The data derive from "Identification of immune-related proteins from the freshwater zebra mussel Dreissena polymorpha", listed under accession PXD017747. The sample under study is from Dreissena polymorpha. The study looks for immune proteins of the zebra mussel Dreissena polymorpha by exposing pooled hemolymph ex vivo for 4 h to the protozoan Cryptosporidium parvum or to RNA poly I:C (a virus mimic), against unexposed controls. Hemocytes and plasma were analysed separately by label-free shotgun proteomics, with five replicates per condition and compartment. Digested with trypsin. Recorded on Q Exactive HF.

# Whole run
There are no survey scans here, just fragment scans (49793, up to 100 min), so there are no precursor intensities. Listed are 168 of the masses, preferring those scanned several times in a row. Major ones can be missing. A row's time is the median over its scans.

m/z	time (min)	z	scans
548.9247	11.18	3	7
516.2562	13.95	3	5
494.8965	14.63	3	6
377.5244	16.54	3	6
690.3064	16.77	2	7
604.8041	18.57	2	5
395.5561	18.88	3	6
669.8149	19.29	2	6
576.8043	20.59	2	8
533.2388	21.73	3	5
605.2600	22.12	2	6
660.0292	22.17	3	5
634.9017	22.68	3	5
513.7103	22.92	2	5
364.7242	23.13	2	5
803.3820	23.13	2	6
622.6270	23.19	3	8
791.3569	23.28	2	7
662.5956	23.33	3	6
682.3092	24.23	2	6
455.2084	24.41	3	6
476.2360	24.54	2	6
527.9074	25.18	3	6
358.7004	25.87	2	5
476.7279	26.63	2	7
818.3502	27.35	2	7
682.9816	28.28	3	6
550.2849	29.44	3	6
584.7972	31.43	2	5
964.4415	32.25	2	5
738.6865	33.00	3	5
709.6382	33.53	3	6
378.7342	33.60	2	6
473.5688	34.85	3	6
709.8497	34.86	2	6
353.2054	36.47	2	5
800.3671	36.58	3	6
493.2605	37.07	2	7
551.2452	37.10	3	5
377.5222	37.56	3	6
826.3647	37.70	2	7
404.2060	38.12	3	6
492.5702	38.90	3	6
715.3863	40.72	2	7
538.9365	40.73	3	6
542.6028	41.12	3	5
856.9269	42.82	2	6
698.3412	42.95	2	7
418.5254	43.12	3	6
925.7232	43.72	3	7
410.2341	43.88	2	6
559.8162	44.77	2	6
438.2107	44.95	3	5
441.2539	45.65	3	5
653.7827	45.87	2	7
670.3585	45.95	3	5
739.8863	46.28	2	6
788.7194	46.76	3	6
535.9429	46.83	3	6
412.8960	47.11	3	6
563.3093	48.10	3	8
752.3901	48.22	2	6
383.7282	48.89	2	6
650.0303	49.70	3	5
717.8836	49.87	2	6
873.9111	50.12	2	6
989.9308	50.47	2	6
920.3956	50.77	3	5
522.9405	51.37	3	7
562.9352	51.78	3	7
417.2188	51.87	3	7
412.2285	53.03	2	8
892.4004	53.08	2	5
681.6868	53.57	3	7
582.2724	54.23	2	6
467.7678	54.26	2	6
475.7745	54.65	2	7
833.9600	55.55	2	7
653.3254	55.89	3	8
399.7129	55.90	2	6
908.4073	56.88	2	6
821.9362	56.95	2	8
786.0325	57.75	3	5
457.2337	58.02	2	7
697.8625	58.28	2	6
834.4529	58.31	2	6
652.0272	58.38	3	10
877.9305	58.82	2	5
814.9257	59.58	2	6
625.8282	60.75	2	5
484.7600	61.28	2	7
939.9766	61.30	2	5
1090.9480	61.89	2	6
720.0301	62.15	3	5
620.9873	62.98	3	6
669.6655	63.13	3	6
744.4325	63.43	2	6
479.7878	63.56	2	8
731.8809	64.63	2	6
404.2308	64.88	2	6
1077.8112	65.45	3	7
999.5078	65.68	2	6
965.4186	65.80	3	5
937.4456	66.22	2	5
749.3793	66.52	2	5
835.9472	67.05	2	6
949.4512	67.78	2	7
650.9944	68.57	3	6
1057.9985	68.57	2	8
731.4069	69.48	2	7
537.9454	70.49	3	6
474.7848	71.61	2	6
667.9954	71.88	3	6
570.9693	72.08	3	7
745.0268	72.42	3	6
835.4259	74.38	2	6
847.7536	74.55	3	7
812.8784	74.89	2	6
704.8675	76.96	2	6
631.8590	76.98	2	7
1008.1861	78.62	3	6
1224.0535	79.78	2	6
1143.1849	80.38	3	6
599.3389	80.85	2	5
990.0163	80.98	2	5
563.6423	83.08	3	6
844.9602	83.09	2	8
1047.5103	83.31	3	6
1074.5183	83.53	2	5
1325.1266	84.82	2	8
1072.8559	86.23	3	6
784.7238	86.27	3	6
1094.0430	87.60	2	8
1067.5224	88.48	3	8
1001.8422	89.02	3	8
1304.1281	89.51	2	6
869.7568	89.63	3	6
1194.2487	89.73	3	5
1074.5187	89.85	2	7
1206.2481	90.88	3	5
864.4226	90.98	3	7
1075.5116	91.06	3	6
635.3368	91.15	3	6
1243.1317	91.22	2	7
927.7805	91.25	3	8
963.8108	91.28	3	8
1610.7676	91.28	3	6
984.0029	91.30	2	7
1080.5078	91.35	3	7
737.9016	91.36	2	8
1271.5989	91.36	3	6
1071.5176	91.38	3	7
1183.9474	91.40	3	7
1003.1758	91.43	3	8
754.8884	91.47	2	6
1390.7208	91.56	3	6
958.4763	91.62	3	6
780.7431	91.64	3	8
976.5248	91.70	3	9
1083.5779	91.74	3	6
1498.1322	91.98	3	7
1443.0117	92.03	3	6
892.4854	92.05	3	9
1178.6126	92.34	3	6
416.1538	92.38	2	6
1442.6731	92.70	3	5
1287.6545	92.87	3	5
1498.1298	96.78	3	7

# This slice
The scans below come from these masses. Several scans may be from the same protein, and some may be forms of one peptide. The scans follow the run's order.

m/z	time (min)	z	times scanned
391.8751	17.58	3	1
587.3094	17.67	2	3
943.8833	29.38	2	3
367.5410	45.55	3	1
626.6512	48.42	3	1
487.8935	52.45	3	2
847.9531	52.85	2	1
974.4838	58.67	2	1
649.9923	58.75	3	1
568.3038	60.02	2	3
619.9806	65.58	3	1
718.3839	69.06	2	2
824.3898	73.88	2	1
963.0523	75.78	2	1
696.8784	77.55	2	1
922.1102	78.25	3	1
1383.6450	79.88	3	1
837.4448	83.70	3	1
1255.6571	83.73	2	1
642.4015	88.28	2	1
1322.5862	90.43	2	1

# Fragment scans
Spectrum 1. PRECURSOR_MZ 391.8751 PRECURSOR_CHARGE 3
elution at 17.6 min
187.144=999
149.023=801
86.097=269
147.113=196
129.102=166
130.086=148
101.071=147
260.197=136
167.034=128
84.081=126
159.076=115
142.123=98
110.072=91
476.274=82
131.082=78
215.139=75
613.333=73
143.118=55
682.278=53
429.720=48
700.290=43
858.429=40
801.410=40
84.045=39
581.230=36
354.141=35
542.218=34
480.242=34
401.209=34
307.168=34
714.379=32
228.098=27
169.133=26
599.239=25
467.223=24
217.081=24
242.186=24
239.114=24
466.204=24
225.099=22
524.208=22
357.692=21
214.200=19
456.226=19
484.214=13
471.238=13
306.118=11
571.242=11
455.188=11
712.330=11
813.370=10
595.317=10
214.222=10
Assigned peaks: 147.113 (y1), 260.197 (y2), 476.274 (y4), 613.333 (y5), 307.168 (y5++), 714.379 (y6), 357.692 (y6++), 801.410 (y7), 401.209 (y7++), 858.429 (y8), 429.720 (y8++), 480.242 (y9++), 215.139 (b2), 129.102 (y1-H2O), 130.086 (y1-NH3), 242.186 (y2-H2O), 595.317 (y5-H2O), 471.238 (y9-H2O++), 187.144 (a2), 131.082 (internal TG-CO), 159.076 (internal TG), 217.081 (internal SE), 225.099 (internal HS), 239.114 (internal TH), 354.141 (internal HSE), 455.188 (internal THSE), 467.223 (internal HSEI), 84.045 (Imm-E-H2O), 84.081 (Imm-K-NH3), 86.097 (Imm-L/I), 110.072 (Imm-H)
Sequence: TITGSTHSEIK, confident, 99%
From: Uncharacterized protein (DPMN_152533, A0A9D4FJQ2)

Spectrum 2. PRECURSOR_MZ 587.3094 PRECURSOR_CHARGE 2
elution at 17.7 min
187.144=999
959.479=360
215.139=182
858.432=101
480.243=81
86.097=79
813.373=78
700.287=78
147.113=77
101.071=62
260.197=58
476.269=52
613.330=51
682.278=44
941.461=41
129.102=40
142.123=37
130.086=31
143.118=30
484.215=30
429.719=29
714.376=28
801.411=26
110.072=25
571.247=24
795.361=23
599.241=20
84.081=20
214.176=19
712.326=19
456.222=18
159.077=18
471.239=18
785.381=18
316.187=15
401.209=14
Same neutral mass as scan 1, at another charge and at about the same time. Shared peaks include scan 1's y4, y5, y6, y7, y7++, y8, y8++ and y9++.
Assigned peaks: 147.113 (y1), 260.197 (y2), 476.269 (y4), 613.330 (y5), 714.376 (y6), 801.411 (y7), 401.209 (y7++), 858.432 (y8), 429.719 (y8++), 959.479 (y9), 480.243 (y9++), 215.139 (b2), 316.187 (b3), 785.381 (b8), 129.102 (y1-H2O), 130.086 (y1-NH3), 941.461 (y9-H2O), 471.239 (y9-H2O++), 187.144 (a2), 159.077 (internal TG), 84.081 (Imm-K-NH3), 86.097 (Imm-L/I), 110.072 (Imm-H)
Sequence: TITGSTHSEIK, confident, 99%
From: Uncharacterized protein (DPMN_152533, A0A9D4FJQ2)

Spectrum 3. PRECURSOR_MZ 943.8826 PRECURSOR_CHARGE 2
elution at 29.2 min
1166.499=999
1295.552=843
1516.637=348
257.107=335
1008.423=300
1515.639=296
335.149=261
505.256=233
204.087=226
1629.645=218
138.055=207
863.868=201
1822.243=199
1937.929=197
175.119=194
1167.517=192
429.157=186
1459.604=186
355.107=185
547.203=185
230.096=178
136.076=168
Assigned peaks: 175.119 (y1), 335.149 (y2), 505.256 (y4), 1008.423 (y8), 1166.499 (y10), 1295.552 (y11), 1515.639 (y13), 1629.645 (y14), 863.868 (y15++), 429.157 (b4), 355.107 (b3-NH3), 230.096 (a2), 136.076 (Imm-Y), 1516.637 (y13 M+1)
Sequence: C[+57.0215]PNGYEGTSC[+57.0215]QQAVC[+57.0215]R, confident, 99%
From: Uncharacterized protein (DPMN_152533, A0A9D4FJQ2)

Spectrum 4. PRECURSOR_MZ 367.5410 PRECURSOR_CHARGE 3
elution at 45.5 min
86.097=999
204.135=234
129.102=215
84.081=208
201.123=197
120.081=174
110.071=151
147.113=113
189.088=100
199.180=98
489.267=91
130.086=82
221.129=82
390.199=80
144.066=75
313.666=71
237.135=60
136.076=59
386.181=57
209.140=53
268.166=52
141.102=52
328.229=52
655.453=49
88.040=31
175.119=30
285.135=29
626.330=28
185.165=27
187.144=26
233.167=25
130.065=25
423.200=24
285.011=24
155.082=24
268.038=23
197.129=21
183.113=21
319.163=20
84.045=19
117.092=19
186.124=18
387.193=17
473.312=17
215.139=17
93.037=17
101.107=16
Assigned peaks: 147.113 (y1), 204.135 (y2), 319.163 (y3), 390.199 (y4), 489.267 (y5), 626.330 (y6), 313.666 (y6++), 328.229 (b3), 129.102 (y1-H2O), 130.086 (y1-NH3), 186.124 (y2-H2O), 199.180 (a2), 187.144 (internal LT-CO), 197.129 (internal LT-H2O), 209.140 (internal HV-CO), 215.139 (internal LT), 237.135 (internal HV), 285.135 (internal FH), 386.181 (internal TFH), 423.200 (internal HVAD), 84.081 (Imm-K-NH3), 86.097 (Imm-L/I), 88.040 (Imm-D), 101.107 (Imm-K), 110.071 (Imm-H), 120.081 (Imm-F)
Sequence: ILTFHVADGK, fairly confident, 95%
From: FAS1 domain-containing protein (DPMN_120420, A0A9D4GN94)

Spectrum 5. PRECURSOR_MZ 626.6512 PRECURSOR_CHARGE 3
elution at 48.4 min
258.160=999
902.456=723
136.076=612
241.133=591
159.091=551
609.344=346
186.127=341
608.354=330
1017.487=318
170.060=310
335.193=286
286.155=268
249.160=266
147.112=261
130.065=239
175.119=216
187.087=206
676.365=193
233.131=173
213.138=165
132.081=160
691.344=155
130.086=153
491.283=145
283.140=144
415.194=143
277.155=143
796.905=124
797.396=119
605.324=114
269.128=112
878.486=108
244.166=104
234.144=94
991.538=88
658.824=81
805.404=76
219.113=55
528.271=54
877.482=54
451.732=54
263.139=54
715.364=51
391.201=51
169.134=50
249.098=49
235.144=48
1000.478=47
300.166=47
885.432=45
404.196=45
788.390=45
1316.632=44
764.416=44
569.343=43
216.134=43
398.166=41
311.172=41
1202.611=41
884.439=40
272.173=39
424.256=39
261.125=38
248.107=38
Assigned peaks: 147.112 (y1), 234.144 (y2), 335.193 (y3), 491.283 (y5), 605.324 (y6), 676.365 (y7), 805.404 (y8), 902.456 (y9), 451.732 (y9++), 1017.487 (y10), 1202.611 (y12), 1316.632 (y13), 658.824 (y13++), 715.364 (y14++), 796.905 (y15++), 286.155 (b2), 130.086 (y1-NH3), 216.134 (y2-H2O), 884.439 (y9-H2O), 885.432 (y9-NH3), 528.271 (b9-H2O++), 258.160 (a2), 235.144 (internal VY-CO), 249.160 (internal YL-CO), 263.139 (internal VY), 277.155 (internal YL), 300.166 (internal NGK), 415.194 (internal NGKD), 136.076 (Imm-Y), 159.091 (Imm-W)
Sequence: WVYLNGKDPEANGVTSK, confident, 99%
From: C-type lectin domain-containing protein (DPMN_039978, A0A9D4CWV8)

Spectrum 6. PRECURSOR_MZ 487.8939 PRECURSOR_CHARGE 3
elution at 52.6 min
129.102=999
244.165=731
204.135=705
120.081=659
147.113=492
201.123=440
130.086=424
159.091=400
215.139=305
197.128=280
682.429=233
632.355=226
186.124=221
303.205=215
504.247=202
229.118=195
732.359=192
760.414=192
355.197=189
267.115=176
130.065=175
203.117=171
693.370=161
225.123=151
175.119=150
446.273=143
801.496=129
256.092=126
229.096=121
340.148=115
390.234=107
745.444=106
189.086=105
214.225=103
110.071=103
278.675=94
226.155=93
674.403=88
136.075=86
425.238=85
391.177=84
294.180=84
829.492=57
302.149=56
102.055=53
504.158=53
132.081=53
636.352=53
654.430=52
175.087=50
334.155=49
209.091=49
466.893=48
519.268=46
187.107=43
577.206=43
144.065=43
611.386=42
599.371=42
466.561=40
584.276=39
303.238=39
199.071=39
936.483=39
Assigned peaks: 147.113 (y1), 204.135 (y2), 303.205 (y3), 636.352 (y5), 693.370 (y6), 936.483 (y8), 584.276 (y10++), 129.102 (y1-H2O), 130.086 (y1-NH3), 186.124 (y2-H2O), 187.107 (y2-NH3), 302.149 (b3-CH4SO), 577.206 (b5-CH4SO), 267.115 (a2), 466.561 (precursor-CH4SO+++), 391.177 (internal GFW), 519.268 (internal KGFW), 120.081 (Imm-F), 159.091 (Imm-W), 466.893 (precursor-CH4SO+++ M+1)
Sequence: M[+15.9949]FAC[+57.0215]DKGFWVGK, confident, 99%
From: Uncharacterized protein (DPMN_152533, A0A9D4FJQ2)

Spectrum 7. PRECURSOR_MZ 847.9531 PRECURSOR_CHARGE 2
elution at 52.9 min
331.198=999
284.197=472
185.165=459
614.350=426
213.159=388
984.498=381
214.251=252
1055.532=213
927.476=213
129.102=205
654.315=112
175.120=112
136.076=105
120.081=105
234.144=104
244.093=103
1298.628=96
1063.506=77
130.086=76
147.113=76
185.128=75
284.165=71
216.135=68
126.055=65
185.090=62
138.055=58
Assigned peaks: 147.113 (y1), 234.144 (y2), 331.198 (y3), 614.350 (y6), 927.476 (y9), 984.498 (y10), 1055.532 (y11), 1298.628 (y13), 213.159 (b2), 284.197 (b3), 129.102 (y1-H2O), 130.086 (y1-NH3), 216.135 (y2-H2O), 185.165 (a2), 185.090 (internal PS), 185.128 (internal IA), 244.093 (internal NE)
Sequence: VIALNEAGPSEPSVPSK, confident, 99%
From: non-specific serine/threonine protein kinase (DPMN_000993, A0A9D4MKL8)

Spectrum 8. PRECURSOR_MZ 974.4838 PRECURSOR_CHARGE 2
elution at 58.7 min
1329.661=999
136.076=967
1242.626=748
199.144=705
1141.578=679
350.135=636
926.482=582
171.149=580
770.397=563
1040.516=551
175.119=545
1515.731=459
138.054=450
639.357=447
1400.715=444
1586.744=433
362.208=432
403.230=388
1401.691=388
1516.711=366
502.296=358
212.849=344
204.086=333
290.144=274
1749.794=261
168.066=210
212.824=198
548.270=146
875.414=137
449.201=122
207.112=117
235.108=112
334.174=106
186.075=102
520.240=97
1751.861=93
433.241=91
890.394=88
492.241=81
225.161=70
Assigned peaks: 175.119 (y1), 290.144 (y2), 403.230 (y3), 502.296 (y4), 639.357 (y5), 770.397 (y6), 926.482 (y8), 1040.516 (y9), 1141.578 (y10), 1242.626 (y11), 1329.661 (y12), 1400.715 (y13), 1515.731 (y14), 1586.744 (y15), 1749.794 (y16), 875.414 (y16++), 199.144 (b2), 362.208 (b3), 433.241 (b4), 548.270 (b5), 171.149 (a2), 207.112 (internal YA-CO), 235.108 (internal YA), 334.174 (internal VYA), 350.135 (internal YAD), 449.201 (internal VYAD), 136.076 (Imm-Y)
Sequence: VVYADASTTNGVMHVIDR, confident, 99%
From: FAS1 domain-containing protein (DPMN_120420, A0A9D4GN94)

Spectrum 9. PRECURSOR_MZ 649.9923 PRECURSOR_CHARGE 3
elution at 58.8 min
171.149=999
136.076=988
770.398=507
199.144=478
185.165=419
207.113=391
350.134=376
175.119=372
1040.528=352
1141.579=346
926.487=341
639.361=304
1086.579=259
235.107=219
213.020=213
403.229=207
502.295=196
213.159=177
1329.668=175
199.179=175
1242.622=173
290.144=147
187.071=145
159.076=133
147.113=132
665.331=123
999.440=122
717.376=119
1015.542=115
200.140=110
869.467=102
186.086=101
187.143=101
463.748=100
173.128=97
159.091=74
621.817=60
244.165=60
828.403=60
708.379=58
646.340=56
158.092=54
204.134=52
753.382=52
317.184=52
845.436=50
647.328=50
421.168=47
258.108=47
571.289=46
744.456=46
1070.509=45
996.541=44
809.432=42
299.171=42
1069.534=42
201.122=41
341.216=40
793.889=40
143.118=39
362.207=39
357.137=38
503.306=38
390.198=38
The same neutral mass as scan 8, at another charge and at about the same time. Shared peaks include that scan's y4, y5, y6, y8, y9, y10, y11 and y12.
Assigned peaks: 175.119 (y1), 290.144 (y2), 403.229 (y3), 502.295 (y4), 639.361 (y5), 770.398 (y6), 869.467 (y7), 926.487 (y8), 463.748 (y8++), 1040.528 (y9), 1141.579 (y10), 571.289 (y10++), 1242.622 (y11), 621.817 (y11++), 1329.668 (y12), 665.331 (y12++), 793.889 (y15++), 199.144 (b2), 362.207 (b3), 158.092 (y1-NH3), 171.149 (a2), 159.076 (internal AS), 185.165 (internal VI-CO), 187.071 (internal AD), 207.113 (internal YA-CO), 213.159 (internal VI), 235.107 (internal YA), 258.108 (internal ADA), 350.134 (internal YAD), 136.076 (Imm-Y)
Sequence: VVYADASTTNGVMHVIDR, confident, 99%
From: FAS1 domain-containing protein (DPMN_120420, A0A9D4GN94)

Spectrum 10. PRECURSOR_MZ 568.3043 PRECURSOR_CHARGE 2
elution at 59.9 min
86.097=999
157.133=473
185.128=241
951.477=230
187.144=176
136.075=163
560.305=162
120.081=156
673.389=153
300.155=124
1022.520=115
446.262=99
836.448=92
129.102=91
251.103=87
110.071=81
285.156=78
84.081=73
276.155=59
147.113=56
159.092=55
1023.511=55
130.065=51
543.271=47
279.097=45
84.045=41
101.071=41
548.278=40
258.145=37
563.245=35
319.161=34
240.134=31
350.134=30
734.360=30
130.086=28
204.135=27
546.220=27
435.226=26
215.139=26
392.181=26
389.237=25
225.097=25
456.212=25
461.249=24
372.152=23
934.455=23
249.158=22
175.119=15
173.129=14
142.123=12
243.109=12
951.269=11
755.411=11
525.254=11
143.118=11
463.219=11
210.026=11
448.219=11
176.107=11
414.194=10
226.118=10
Assigned peaks: 147.113 (y1), 276.155 (y2), 389.237 (y3), 446.262 (y4), 560.305 (y5), 673.389 (y6), 836.448 (y7), 951.477 (y8), 1022.520 (y9), 185.128 (b2), 300.155 (b3), 463.219 (b4), 129.102 (y1-H2O), 130.086 (y1-NH3), 258.145 (y2-H2O), 543.271 (y5-NH3), 934.455 (y8-NH3), 157.133 (a2), 435.226 (a4), 251.103 (internal DY-CO), 279.097 (internal DY), 285.156 (internal LNG), 350.134 (internal ADY), 392.181 (internal DYL), 448.219 (internal YLNG), 84.045 (Imm-E-H2O), 84.081 (Imm-K-NH3), 86.097 (Imm-L/I), 136.075 (Imm-Y)
Sequence: LADYLNGLEK, leaning, 75%; else another sequence or form, doubtful, 25%

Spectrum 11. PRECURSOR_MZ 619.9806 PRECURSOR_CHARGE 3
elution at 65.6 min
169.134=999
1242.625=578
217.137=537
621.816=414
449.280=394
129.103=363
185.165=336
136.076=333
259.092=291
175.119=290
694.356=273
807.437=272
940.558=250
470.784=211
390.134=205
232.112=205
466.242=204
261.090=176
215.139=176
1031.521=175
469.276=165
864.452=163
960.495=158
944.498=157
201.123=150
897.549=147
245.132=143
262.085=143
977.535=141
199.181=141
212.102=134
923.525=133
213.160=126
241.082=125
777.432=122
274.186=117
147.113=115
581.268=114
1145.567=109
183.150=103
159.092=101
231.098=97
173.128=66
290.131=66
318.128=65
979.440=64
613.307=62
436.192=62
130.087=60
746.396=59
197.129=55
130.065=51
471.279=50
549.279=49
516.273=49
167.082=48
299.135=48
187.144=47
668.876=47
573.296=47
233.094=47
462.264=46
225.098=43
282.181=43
Assigned peaks: 175.119 (y1), 466.242 (y3), 581.268 (y4), 694.356 (y5), 807.437 (y6), 944.498 (y7), 1031.521 (y8), 516.273 (y8++), 1145.567 (y9), 573.296 (y9++), 1242.625 (y10), 621.816 (y10++), 245.132 (b2), 613.307 (y10-NH3++), 217.137 (a2), 299.135 (internal PNS), 390.134 (internal MEE), 436.192 (internal PNSH), 549.279 (internal PNSHI), 136.076 (Imm-Y)
Sequence: LMEEIPNSHILDQYR, fairly confident, 90%
From: Cystathionine beta-synthase (DPMN_058196, A0A9D4C1J5)

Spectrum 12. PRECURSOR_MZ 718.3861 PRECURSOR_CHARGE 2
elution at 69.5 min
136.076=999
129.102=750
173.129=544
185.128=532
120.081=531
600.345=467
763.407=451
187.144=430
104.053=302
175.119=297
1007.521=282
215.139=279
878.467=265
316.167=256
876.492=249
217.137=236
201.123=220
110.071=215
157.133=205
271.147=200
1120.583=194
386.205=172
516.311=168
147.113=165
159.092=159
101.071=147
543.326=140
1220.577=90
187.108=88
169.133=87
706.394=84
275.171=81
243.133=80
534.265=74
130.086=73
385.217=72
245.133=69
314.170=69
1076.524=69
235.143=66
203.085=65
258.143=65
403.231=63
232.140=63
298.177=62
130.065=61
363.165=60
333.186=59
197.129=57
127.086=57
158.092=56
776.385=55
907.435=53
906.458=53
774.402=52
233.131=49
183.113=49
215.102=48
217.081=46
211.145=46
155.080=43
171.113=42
Assigned peaks: 147.113 (y1), 275.171 (y2), 403.231 (y3), 516.311 (y4), 878.467 (y7), 1007.521 (y8), 1120.583 (y9), 185.128 (b2), 316.167 (b3), 129.102 (y1-H2O), 130.086 (y1-NH3), 258.143 (y2-NH3), 385.217 (y3-H2O), 386.205 (y3-NH3), 774.402 (y6-NH3), 157.133 (a2), 363.165 (internal SQF), 101.071 (Imm-Q), 104.053 (Imm-M), 120.081 (Imm-F)
Sequence: IAMLESQFLQQK, confident, 99%
From: Protein kinase domain-containing protein (DPMN_067471, A0A9D4BTK8)

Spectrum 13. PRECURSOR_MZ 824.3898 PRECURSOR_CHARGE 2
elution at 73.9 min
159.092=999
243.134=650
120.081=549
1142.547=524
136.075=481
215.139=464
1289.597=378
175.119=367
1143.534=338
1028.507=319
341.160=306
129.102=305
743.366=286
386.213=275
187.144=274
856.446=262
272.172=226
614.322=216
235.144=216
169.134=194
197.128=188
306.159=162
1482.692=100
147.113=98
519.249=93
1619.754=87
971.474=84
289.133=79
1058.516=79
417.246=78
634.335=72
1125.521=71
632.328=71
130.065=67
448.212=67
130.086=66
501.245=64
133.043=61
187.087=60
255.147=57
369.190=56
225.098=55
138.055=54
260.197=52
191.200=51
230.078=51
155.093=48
Assigned peaks: 175.119 (y1), 272.172 (y2), 386.213 (y3), 501.245 (y4), 614.322 (y5), 743.366 (y6), 856.446 (y7), 971.474 (y8), 1028.507 (y9), 1142.547 (y10), 1289.597 (y11), 255.147 (y2-NH3), 369.190 (y3-NH3), 1125.521 (y10-NH3), 341.160 (b3-H2O), 215.139 (internal IE-CO), 230.078 (internal DN), 243.134 (internal IE), 120.081 (Imm-F), 159.092 (Imm-W)
Sequence: ATWFNGDIEIDNPR, confident, 99%
From: non-specific serine/threonine protein kinase (DPMN_000993, A0A9D4MKL8)

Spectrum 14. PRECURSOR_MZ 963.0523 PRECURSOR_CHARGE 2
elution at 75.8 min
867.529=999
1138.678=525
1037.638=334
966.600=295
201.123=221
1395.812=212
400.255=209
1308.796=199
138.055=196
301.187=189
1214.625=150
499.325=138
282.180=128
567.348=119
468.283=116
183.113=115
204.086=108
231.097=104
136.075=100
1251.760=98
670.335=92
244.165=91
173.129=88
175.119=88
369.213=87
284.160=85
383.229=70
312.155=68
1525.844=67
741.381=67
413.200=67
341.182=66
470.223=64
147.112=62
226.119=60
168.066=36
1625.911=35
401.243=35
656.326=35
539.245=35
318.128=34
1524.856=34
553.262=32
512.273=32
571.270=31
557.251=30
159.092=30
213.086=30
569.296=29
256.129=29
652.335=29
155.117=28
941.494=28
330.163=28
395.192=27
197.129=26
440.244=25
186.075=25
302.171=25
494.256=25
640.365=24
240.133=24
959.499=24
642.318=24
Assigned peaks: 147.112 (y1), 244.165 (y2), 301.187 (y3), 400.255 (y4), 499.325 (y5), 867.529 (y9), 966.600 (y10), 1037.638 (y11), 1138.678 (y12), 1251.760 (y13), 1308.796 (y14), 1395.812 (y15), 1524.856 (y16), 1625.911 (y17), 201.123 (b2), 401.243 (b4), 959.499 (b10), 1525.844 (b16), 284.160 (y3-NH3), 183.113 (b2-H2O), 282.180 (b3-H2O), 383.229 (b4-H2O), 512.273 (b5-H2O), 656.326 (b7-H2O), 941.494 (b10-H2O), 173.129 (a2), 197.129 (internal VP), 213.086 (internal TE-H2O), 231.097 (internal TE), 256.129 (internal PAS), 302.171 (internal TVT), 312.155 (internal VTE-H2O), 318.128 (internal TES), 330.163 (internal VTE), 369.213 (internal TAVP), 468.283 (internal PASIV), 567.348 (internal PASIVV)
Sequence: VTVTESGLTAVPASIVVGPK, confident, 99%
From: Ig-like domain-containing protein (DPMN_029862, A0A9D4LZW9)

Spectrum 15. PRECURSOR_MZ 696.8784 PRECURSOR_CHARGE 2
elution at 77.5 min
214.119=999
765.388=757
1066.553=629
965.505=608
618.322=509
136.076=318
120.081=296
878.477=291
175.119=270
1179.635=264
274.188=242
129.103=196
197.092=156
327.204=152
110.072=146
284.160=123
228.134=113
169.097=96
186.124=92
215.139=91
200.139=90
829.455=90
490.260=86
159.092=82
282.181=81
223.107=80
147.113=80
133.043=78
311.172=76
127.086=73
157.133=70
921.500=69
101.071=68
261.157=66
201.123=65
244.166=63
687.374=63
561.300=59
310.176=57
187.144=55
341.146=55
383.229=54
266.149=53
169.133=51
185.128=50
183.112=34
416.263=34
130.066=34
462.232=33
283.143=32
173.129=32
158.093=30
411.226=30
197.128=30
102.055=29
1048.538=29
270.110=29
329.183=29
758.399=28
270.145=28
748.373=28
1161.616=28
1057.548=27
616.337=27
Assigned peaks: 175.119 (y1), 274.188 (y2), 490.260 (y4), 561.300 (y5), 618.322 (y6), 765.388 (y7), 878.477 (y8), 965.505 (y9), 1066.553 (y10), 1179.635 (y11), 214.119 (b2), 327.204 (b3), 158.093 (y1-NH3), 1048.538 (y10-H2O), 1161.616 (y11-H2O), 197.092 (b2-NH3), 310.176 (b3-NH3), 411.226 (b4-NH3), 186.124 (a2), 173.129 (internal SL-CO), 183.112 (internal SL-H2O), 187.144 (internal LT-CO), 197.128 (internal LT-H2O), 200.139 (internal NL-CO), 201.123 (internal SL), 215.139 (internal LT), 228.134 (internal NL), 311.172 (internal NLT-H2O), 329.183 (internal NLT), 102.055 (Imm-E), 120.081 (Imm-F)
Sequence: VNLTSLFGASEVR, confident, 99%
From: non-specific serine/threonine protein kinase (DPMN_000993, A0A9D4MKL8)

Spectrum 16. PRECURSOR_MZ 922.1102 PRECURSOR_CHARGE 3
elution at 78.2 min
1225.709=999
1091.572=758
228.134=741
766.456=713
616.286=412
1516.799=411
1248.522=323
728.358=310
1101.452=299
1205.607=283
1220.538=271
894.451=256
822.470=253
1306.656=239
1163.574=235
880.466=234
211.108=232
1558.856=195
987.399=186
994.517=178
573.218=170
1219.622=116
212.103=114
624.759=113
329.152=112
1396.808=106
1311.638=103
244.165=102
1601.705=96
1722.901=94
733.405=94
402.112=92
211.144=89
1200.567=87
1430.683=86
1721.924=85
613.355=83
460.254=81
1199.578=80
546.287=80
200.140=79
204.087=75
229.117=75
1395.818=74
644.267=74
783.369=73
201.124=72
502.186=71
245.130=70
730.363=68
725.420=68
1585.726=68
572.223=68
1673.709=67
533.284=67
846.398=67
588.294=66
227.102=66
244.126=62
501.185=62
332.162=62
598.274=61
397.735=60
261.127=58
Assigned peaks: 533.284 (y4), 733.405 (y6), 880.466 (y7), 994.517 (y8), 1091.572 (y9), 546.287 (y9++), 1205.607 (y10), 1306.656 (y11), 1516.799 (y13), 329.152 (b3), 616.286 (b5), 987.399 (b8), 1101.452 (b9), 1248.522 (b10), 624.759 (b10++), 598.274 (b5-H2O), 332.162 (internal TVM)
Sequence: RGDWTPC[+57.0215]NNFPITNPNFTVMNLR, confident, 99%
From: non-specific serine/threonine protein kinase (DPMN_000993, A0A9D4MKL8)

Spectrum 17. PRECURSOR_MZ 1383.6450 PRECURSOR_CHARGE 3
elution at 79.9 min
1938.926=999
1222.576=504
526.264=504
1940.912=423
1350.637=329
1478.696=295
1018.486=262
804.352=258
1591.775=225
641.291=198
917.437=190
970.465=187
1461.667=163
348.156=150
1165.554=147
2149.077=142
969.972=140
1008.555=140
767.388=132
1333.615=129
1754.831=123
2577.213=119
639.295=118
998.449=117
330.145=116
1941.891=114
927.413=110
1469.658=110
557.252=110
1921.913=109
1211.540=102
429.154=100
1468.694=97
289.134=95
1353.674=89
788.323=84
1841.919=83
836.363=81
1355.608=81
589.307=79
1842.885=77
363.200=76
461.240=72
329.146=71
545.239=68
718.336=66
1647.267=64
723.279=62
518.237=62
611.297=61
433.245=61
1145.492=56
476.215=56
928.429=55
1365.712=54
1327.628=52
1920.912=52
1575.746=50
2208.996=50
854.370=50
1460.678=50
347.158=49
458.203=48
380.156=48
Assigned peaks: 363.200 (y3), 526.264 (y4), 641.291 (y5), 804.352 (y6), 917.437 (y7), 1018.486 (y8), 1165.554 (y9), 1222.576 (y10), 1350.637 (y11), 1478.696 (y12), 1591.775 (y13), 1754.831 (y14), 1938.926 (y16), 969.972 (y16++), 2149.077 (y18), 2577.213 (y22), 1468.694 (y25++), 1647.267 (y29++), 347.158 (b4), 854.370 (b8), 1211.540 (b12), 2208.996 (b21), 1333.615 (y11-NH3), 1460.678 (y12-H2O), 1461.667 (y12-NH3), 1920.912 (y16-H2O), 1921.913 (y16-NH3), 329.146 (b4-H2O), 476.215 (b5-H2O), 723.279 (b7-H2O), 836.363 (b8-H2O), 289.134 (internal C[+57.0215]K), 330.145 (internal PSY-H2O), 348.156 (internal PSY), 429.154 (internal PNGC[+57.0215]), 461.240 (internal IPSY), 639.295 (internal PNGC[+57.0215]PI), 970.465 (y16++ M+1)
Sequence: TSGTFSC[+57.0215]LGSNVAC[+57.0215]KPNGC[+57.0215]PIPSYLQQGFTLYDYTSR at M+2, confident, 99%
From: Uncharacterized protein (DPMN_152533, A0A9D4FJQ2)

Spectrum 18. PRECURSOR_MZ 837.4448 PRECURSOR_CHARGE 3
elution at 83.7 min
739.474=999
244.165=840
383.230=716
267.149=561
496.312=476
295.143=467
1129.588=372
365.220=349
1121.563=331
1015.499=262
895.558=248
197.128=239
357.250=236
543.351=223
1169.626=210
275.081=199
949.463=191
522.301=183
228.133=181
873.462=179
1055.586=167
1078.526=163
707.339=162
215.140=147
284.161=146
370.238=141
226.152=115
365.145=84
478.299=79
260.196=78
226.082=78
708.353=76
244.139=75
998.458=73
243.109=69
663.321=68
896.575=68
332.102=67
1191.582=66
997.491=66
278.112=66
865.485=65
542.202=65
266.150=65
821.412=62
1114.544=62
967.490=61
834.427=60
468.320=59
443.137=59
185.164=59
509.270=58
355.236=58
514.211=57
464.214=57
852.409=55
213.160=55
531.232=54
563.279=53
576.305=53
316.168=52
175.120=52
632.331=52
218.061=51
Assigned peaks: 244.165 (y2), 357.250 (y3), 543.351 (y5), 739.474 (y7), 370.238 (y7++), 895.558 (y9), 1055.586 (y10), 1169.626 (y11), 295.143 (b2), 852.409 (b8), 1015.499 (b9), 1114.544 (b10), 226.152 (y2-H2O), 576.305 (y11-H2O++), 834.427 (b8-H2O), 997.491 (b9-H2O), 998.458 (b9-NH3), 267.149 (a2), 185.164 (internal VI-CO), 197.128 (internal VP), 213.160 (internal VI), 218.061 (internal C[+57.0215]G), 228.133 (internal VQ), 243.109 (internal QN), 266.150 (internal PVS-H2O), 275.081 (internal NC[+57.0215]), 278.112 (internal NY), 284.161 (internal PVS), 332.102 (internal NC[+57.0215]G), 365.145 (internal SNY), 383.230 (internal VPVS), 464.214 (internal VSNY), 496.312 (internal PVSVI)
Sequence: FFLGSVSNYVVQNC[+57.0215]GVPVSVIPK, confident, 99%
From: UspA domain-containing protein (DPMN_121496, A0A9D4GTN8)

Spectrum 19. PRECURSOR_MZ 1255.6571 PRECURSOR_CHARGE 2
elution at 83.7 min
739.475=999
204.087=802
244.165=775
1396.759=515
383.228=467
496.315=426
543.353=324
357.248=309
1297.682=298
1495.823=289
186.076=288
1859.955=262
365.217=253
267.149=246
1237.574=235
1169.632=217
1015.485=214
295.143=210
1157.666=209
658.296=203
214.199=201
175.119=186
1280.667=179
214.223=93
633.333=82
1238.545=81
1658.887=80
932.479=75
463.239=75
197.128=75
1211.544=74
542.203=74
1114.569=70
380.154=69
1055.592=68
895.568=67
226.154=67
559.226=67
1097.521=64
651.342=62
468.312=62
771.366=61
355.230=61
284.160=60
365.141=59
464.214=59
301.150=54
Same neutral mass as scan 18, in a different charge state and at about the same time. Recurring here: scan 18's b9, y2, y3, y5, y7, y9, y10 and y11.
Assigned peaks: 244.165 (y2), 357.248 (y3), 543.353 (y5), 739.475 (y7), 895.568 (y9), 1055.592 (y10), 1169.632 (y11), 1297.682 (y12), 1396.759 (y13), 1495.823 (y14), 1658.887 (y15), 1859.955 (y17), 295.143 (b2), 651.342 (b6), 1015.485 (b9), 1114.569 (b10), 226.154 (y2-H2O), 1280.667 (y12-NH3), 633.333 (b6-H2O), 1097.521 (b10-NH3), 267.149 (a2), 197.128 (internal VP), 284.160 (internal PVS), 301.150 (internal VSN), 383.228 (internal VPVS), 464.214 (internal VSNY), 496.315 (internal PVSVI)
Sequence: FFLGSVSNYVVQNC[+57.0215]GVPVSVIPK, confident, 99%
From: UspA domain-containing protein (DPMN_121496, A0A9D4GTN8)

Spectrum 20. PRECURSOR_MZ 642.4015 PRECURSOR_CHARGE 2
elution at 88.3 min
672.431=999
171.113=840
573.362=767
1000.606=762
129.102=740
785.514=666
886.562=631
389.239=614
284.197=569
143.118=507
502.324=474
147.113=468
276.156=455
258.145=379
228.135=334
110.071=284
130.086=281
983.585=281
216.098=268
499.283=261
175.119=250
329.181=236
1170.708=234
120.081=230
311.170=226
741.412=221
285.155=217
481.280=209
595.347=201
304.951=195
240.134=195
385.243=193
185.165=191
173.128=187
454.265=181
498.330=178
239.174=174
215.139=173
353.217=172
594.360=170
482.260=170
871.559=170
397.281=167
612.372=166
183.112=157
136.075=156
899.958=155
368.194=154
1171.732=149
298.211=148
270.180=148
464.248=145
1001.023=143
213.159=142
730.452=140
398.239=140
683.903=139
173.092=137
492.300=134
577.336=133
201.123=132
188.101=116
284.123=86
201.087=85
Assigned peaks: 147.113 (y1), 276.156 (y2), 389.239 (y3), 502.324 (y4), 573.362 (y5), 672.431 (y6), 785.514 (y7), 886.562 (y8), 1000.606 (y9), 1170.708 (y11), 171.113 (b2), 284.197 (b3), 398.239 (b4), 499.283 (b5), 612.372 (b6), 129.102 (y1-H2O), 130.086 (y1-NH3), 258.145 (y2-H2O), 983.585 (y9-NH3), 481.280 (b5-H2O), 482.260 (b5-NH3), 594.360 (b6-H2O), 595.347 (b6-NH3), 143.118 (a2), 185.165 (internal LV-CO), 188.101 (internal NT-CO), 213.159 (internal LV), 215.139 (internal TL), 216.098 (internal NT), 228.135 (internal LN), 285.155 (internal GLN), 298.211 (internal ALL), 311.170 (internal LNT-H2O), 329.181 (internal LNT), 385.243 (internal TLVA), 397.281 (internal LVAL)
Sequence: LGLNTLVALLEK, confident, 99%
From: FAS1 domain-containing protein (DPMN_120420, A0A9D4GN94)

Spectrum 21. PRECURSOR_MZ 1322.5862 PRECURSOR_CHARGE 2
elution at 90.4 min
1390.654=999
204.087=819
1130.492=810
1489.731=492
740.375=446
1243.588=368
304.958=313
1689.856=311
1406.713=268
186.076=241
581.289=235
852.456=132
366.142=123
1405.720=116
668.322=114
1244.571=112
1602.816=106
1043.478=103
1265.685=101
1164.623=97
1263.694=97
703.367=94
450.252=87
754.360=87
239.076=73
Assigned peaks: 740.375 (y6), 1043.478 (y9), 1130.492 (y10), 1243.588 (y11), 1390.654 (y12), 1489.731 (y13), 1602.816 (y14), 1689.856 (y15)
Sequence: SVEC[+57.0215]DSNYSLVFISGMDASLYMR, fairly confident, 90%
From: Uncharacterized protein (DPMN_152533, A0A9D4FJQ2)

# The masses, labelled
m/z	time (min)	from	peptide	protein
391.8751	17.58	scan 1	TITGSTHSEIK	Uncharacterized protein (A0A9D4FJQ2)
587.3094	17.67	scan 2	TITGSTHSEIK	Uncharacterized protein (A0A9D4FJQ2)
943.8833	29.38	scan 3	C[+57.0215]PNGYEGTSC[+57.0215]QQAVC[+57.0215]R	Uncharacterized protein (A0A9D4FJQ2)
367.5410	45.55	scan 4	ILTFHVADGK	FAS1 domain-containing protein (A0A9D4GN94)
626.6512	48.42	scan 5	WVYLNGKDPEANGVTSK	C-type lectin domain-containing protein (A0A9D4CWV8)
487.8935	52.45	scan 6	M[+15.9949]FAC[+57.0215]DKGFWVGK	Uncharacterized protein (A0A9D4FJQ2)
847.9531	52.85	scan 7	VIALNEAGPSEPSVPSK	non-specific serine/threonine protein kinase (A0A9D4MKL8)
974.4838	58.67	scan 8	VVYADASTTNGVMHVIDR	FAS1 domain-containing protein (A0A9D4GN94)
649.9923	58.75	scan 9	VVYADASTTNGVMHVIDR	FAS1 domain-containing protein (A0A9D4GN94)
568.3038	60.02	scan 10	LADYLNGLEK (uncertain)	-
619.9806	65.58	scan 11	LMEEIPNSHILDQYR	Cystathionine beta-synthase (A0A9D4C1J5)
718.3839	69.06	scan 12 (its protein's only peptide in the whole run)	IAMLESQFLQQK	Protein kinase domain-containing protein (A0A9D4BTK8) (rests on one peptide)
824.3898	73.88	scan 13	ATWFNGDIEIDNPR	non-specific serine/threonine protein kinase (A0A9D4MKL8)
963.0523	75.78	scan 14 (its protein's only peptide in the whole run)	VTVTESGLTAVPASIVVGPK	Ig-like domain-containing protein (A0A9D4LZW9) (rests on one peptide)
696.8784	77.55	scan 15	VNLTSLFGASEVR	non-specific serine/threonine protein kinase (A0A9D4MKL8)
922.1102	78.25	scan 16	RGDWTPC[+57.0215]NNFPITNPNFTVMNLR	non-specific serine/threonine protein kinase (A0A9D4MKL8)
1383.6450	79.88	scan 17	TSGTFSC[+57.0215]LGSNVAC[+57.0215]KPNGC[+57.0215]PIPSYLQQGFTLYDYTSR at M+2	Uncharacterized protein (A0A9D4FJQ2)
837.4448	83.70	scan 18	FFLGSVSNYVVQNC[+57.0215]GVPVSVIPK	UspA domain-containing protein (A0A9D4GTN8)
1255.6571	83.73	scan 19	FFLGSVSNYVVQNC[+57.0215]GVPVSVIPK	UspA domain-containing protein (A0A9D4GTN8)
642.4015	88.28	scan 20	LGLNTLVALLEK	FAS1 domain-containing protein (A0A9D4GN94)
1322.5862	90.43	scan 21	SVEC[+57.0215]DSNYSLVFISGMDASLYMR	Uncharacterized protein (A0A9D4FJQ2)

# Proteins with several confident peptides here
- Scans 1, 2, 3, 6, 17 and 21: 5 peptides of Uncharacterized protein (DPMN_152533, A0A9D4FJQ2). These scans cover residues 434-456, 464-500, 535-546, 653-668 and 782-792 of its 898 residues.
- Scans 4, 8, 9 and 20: 3 peptides of FAS1 domain-containing protein (DPMN_120420, A0A9D4GN94). These scans cover residues 54-65, 109-118 and 290-307 of its 345 residues.
- Scans 7, 13, 15 and 16: 4 peptides of non-specific serine/threonine protein kinase (DPMN_000993, A0A9D4MKL8). These scans cover residues 1280-1296, 1309-1321, 1544-1566 and 1734-1747 of its 2639 residues.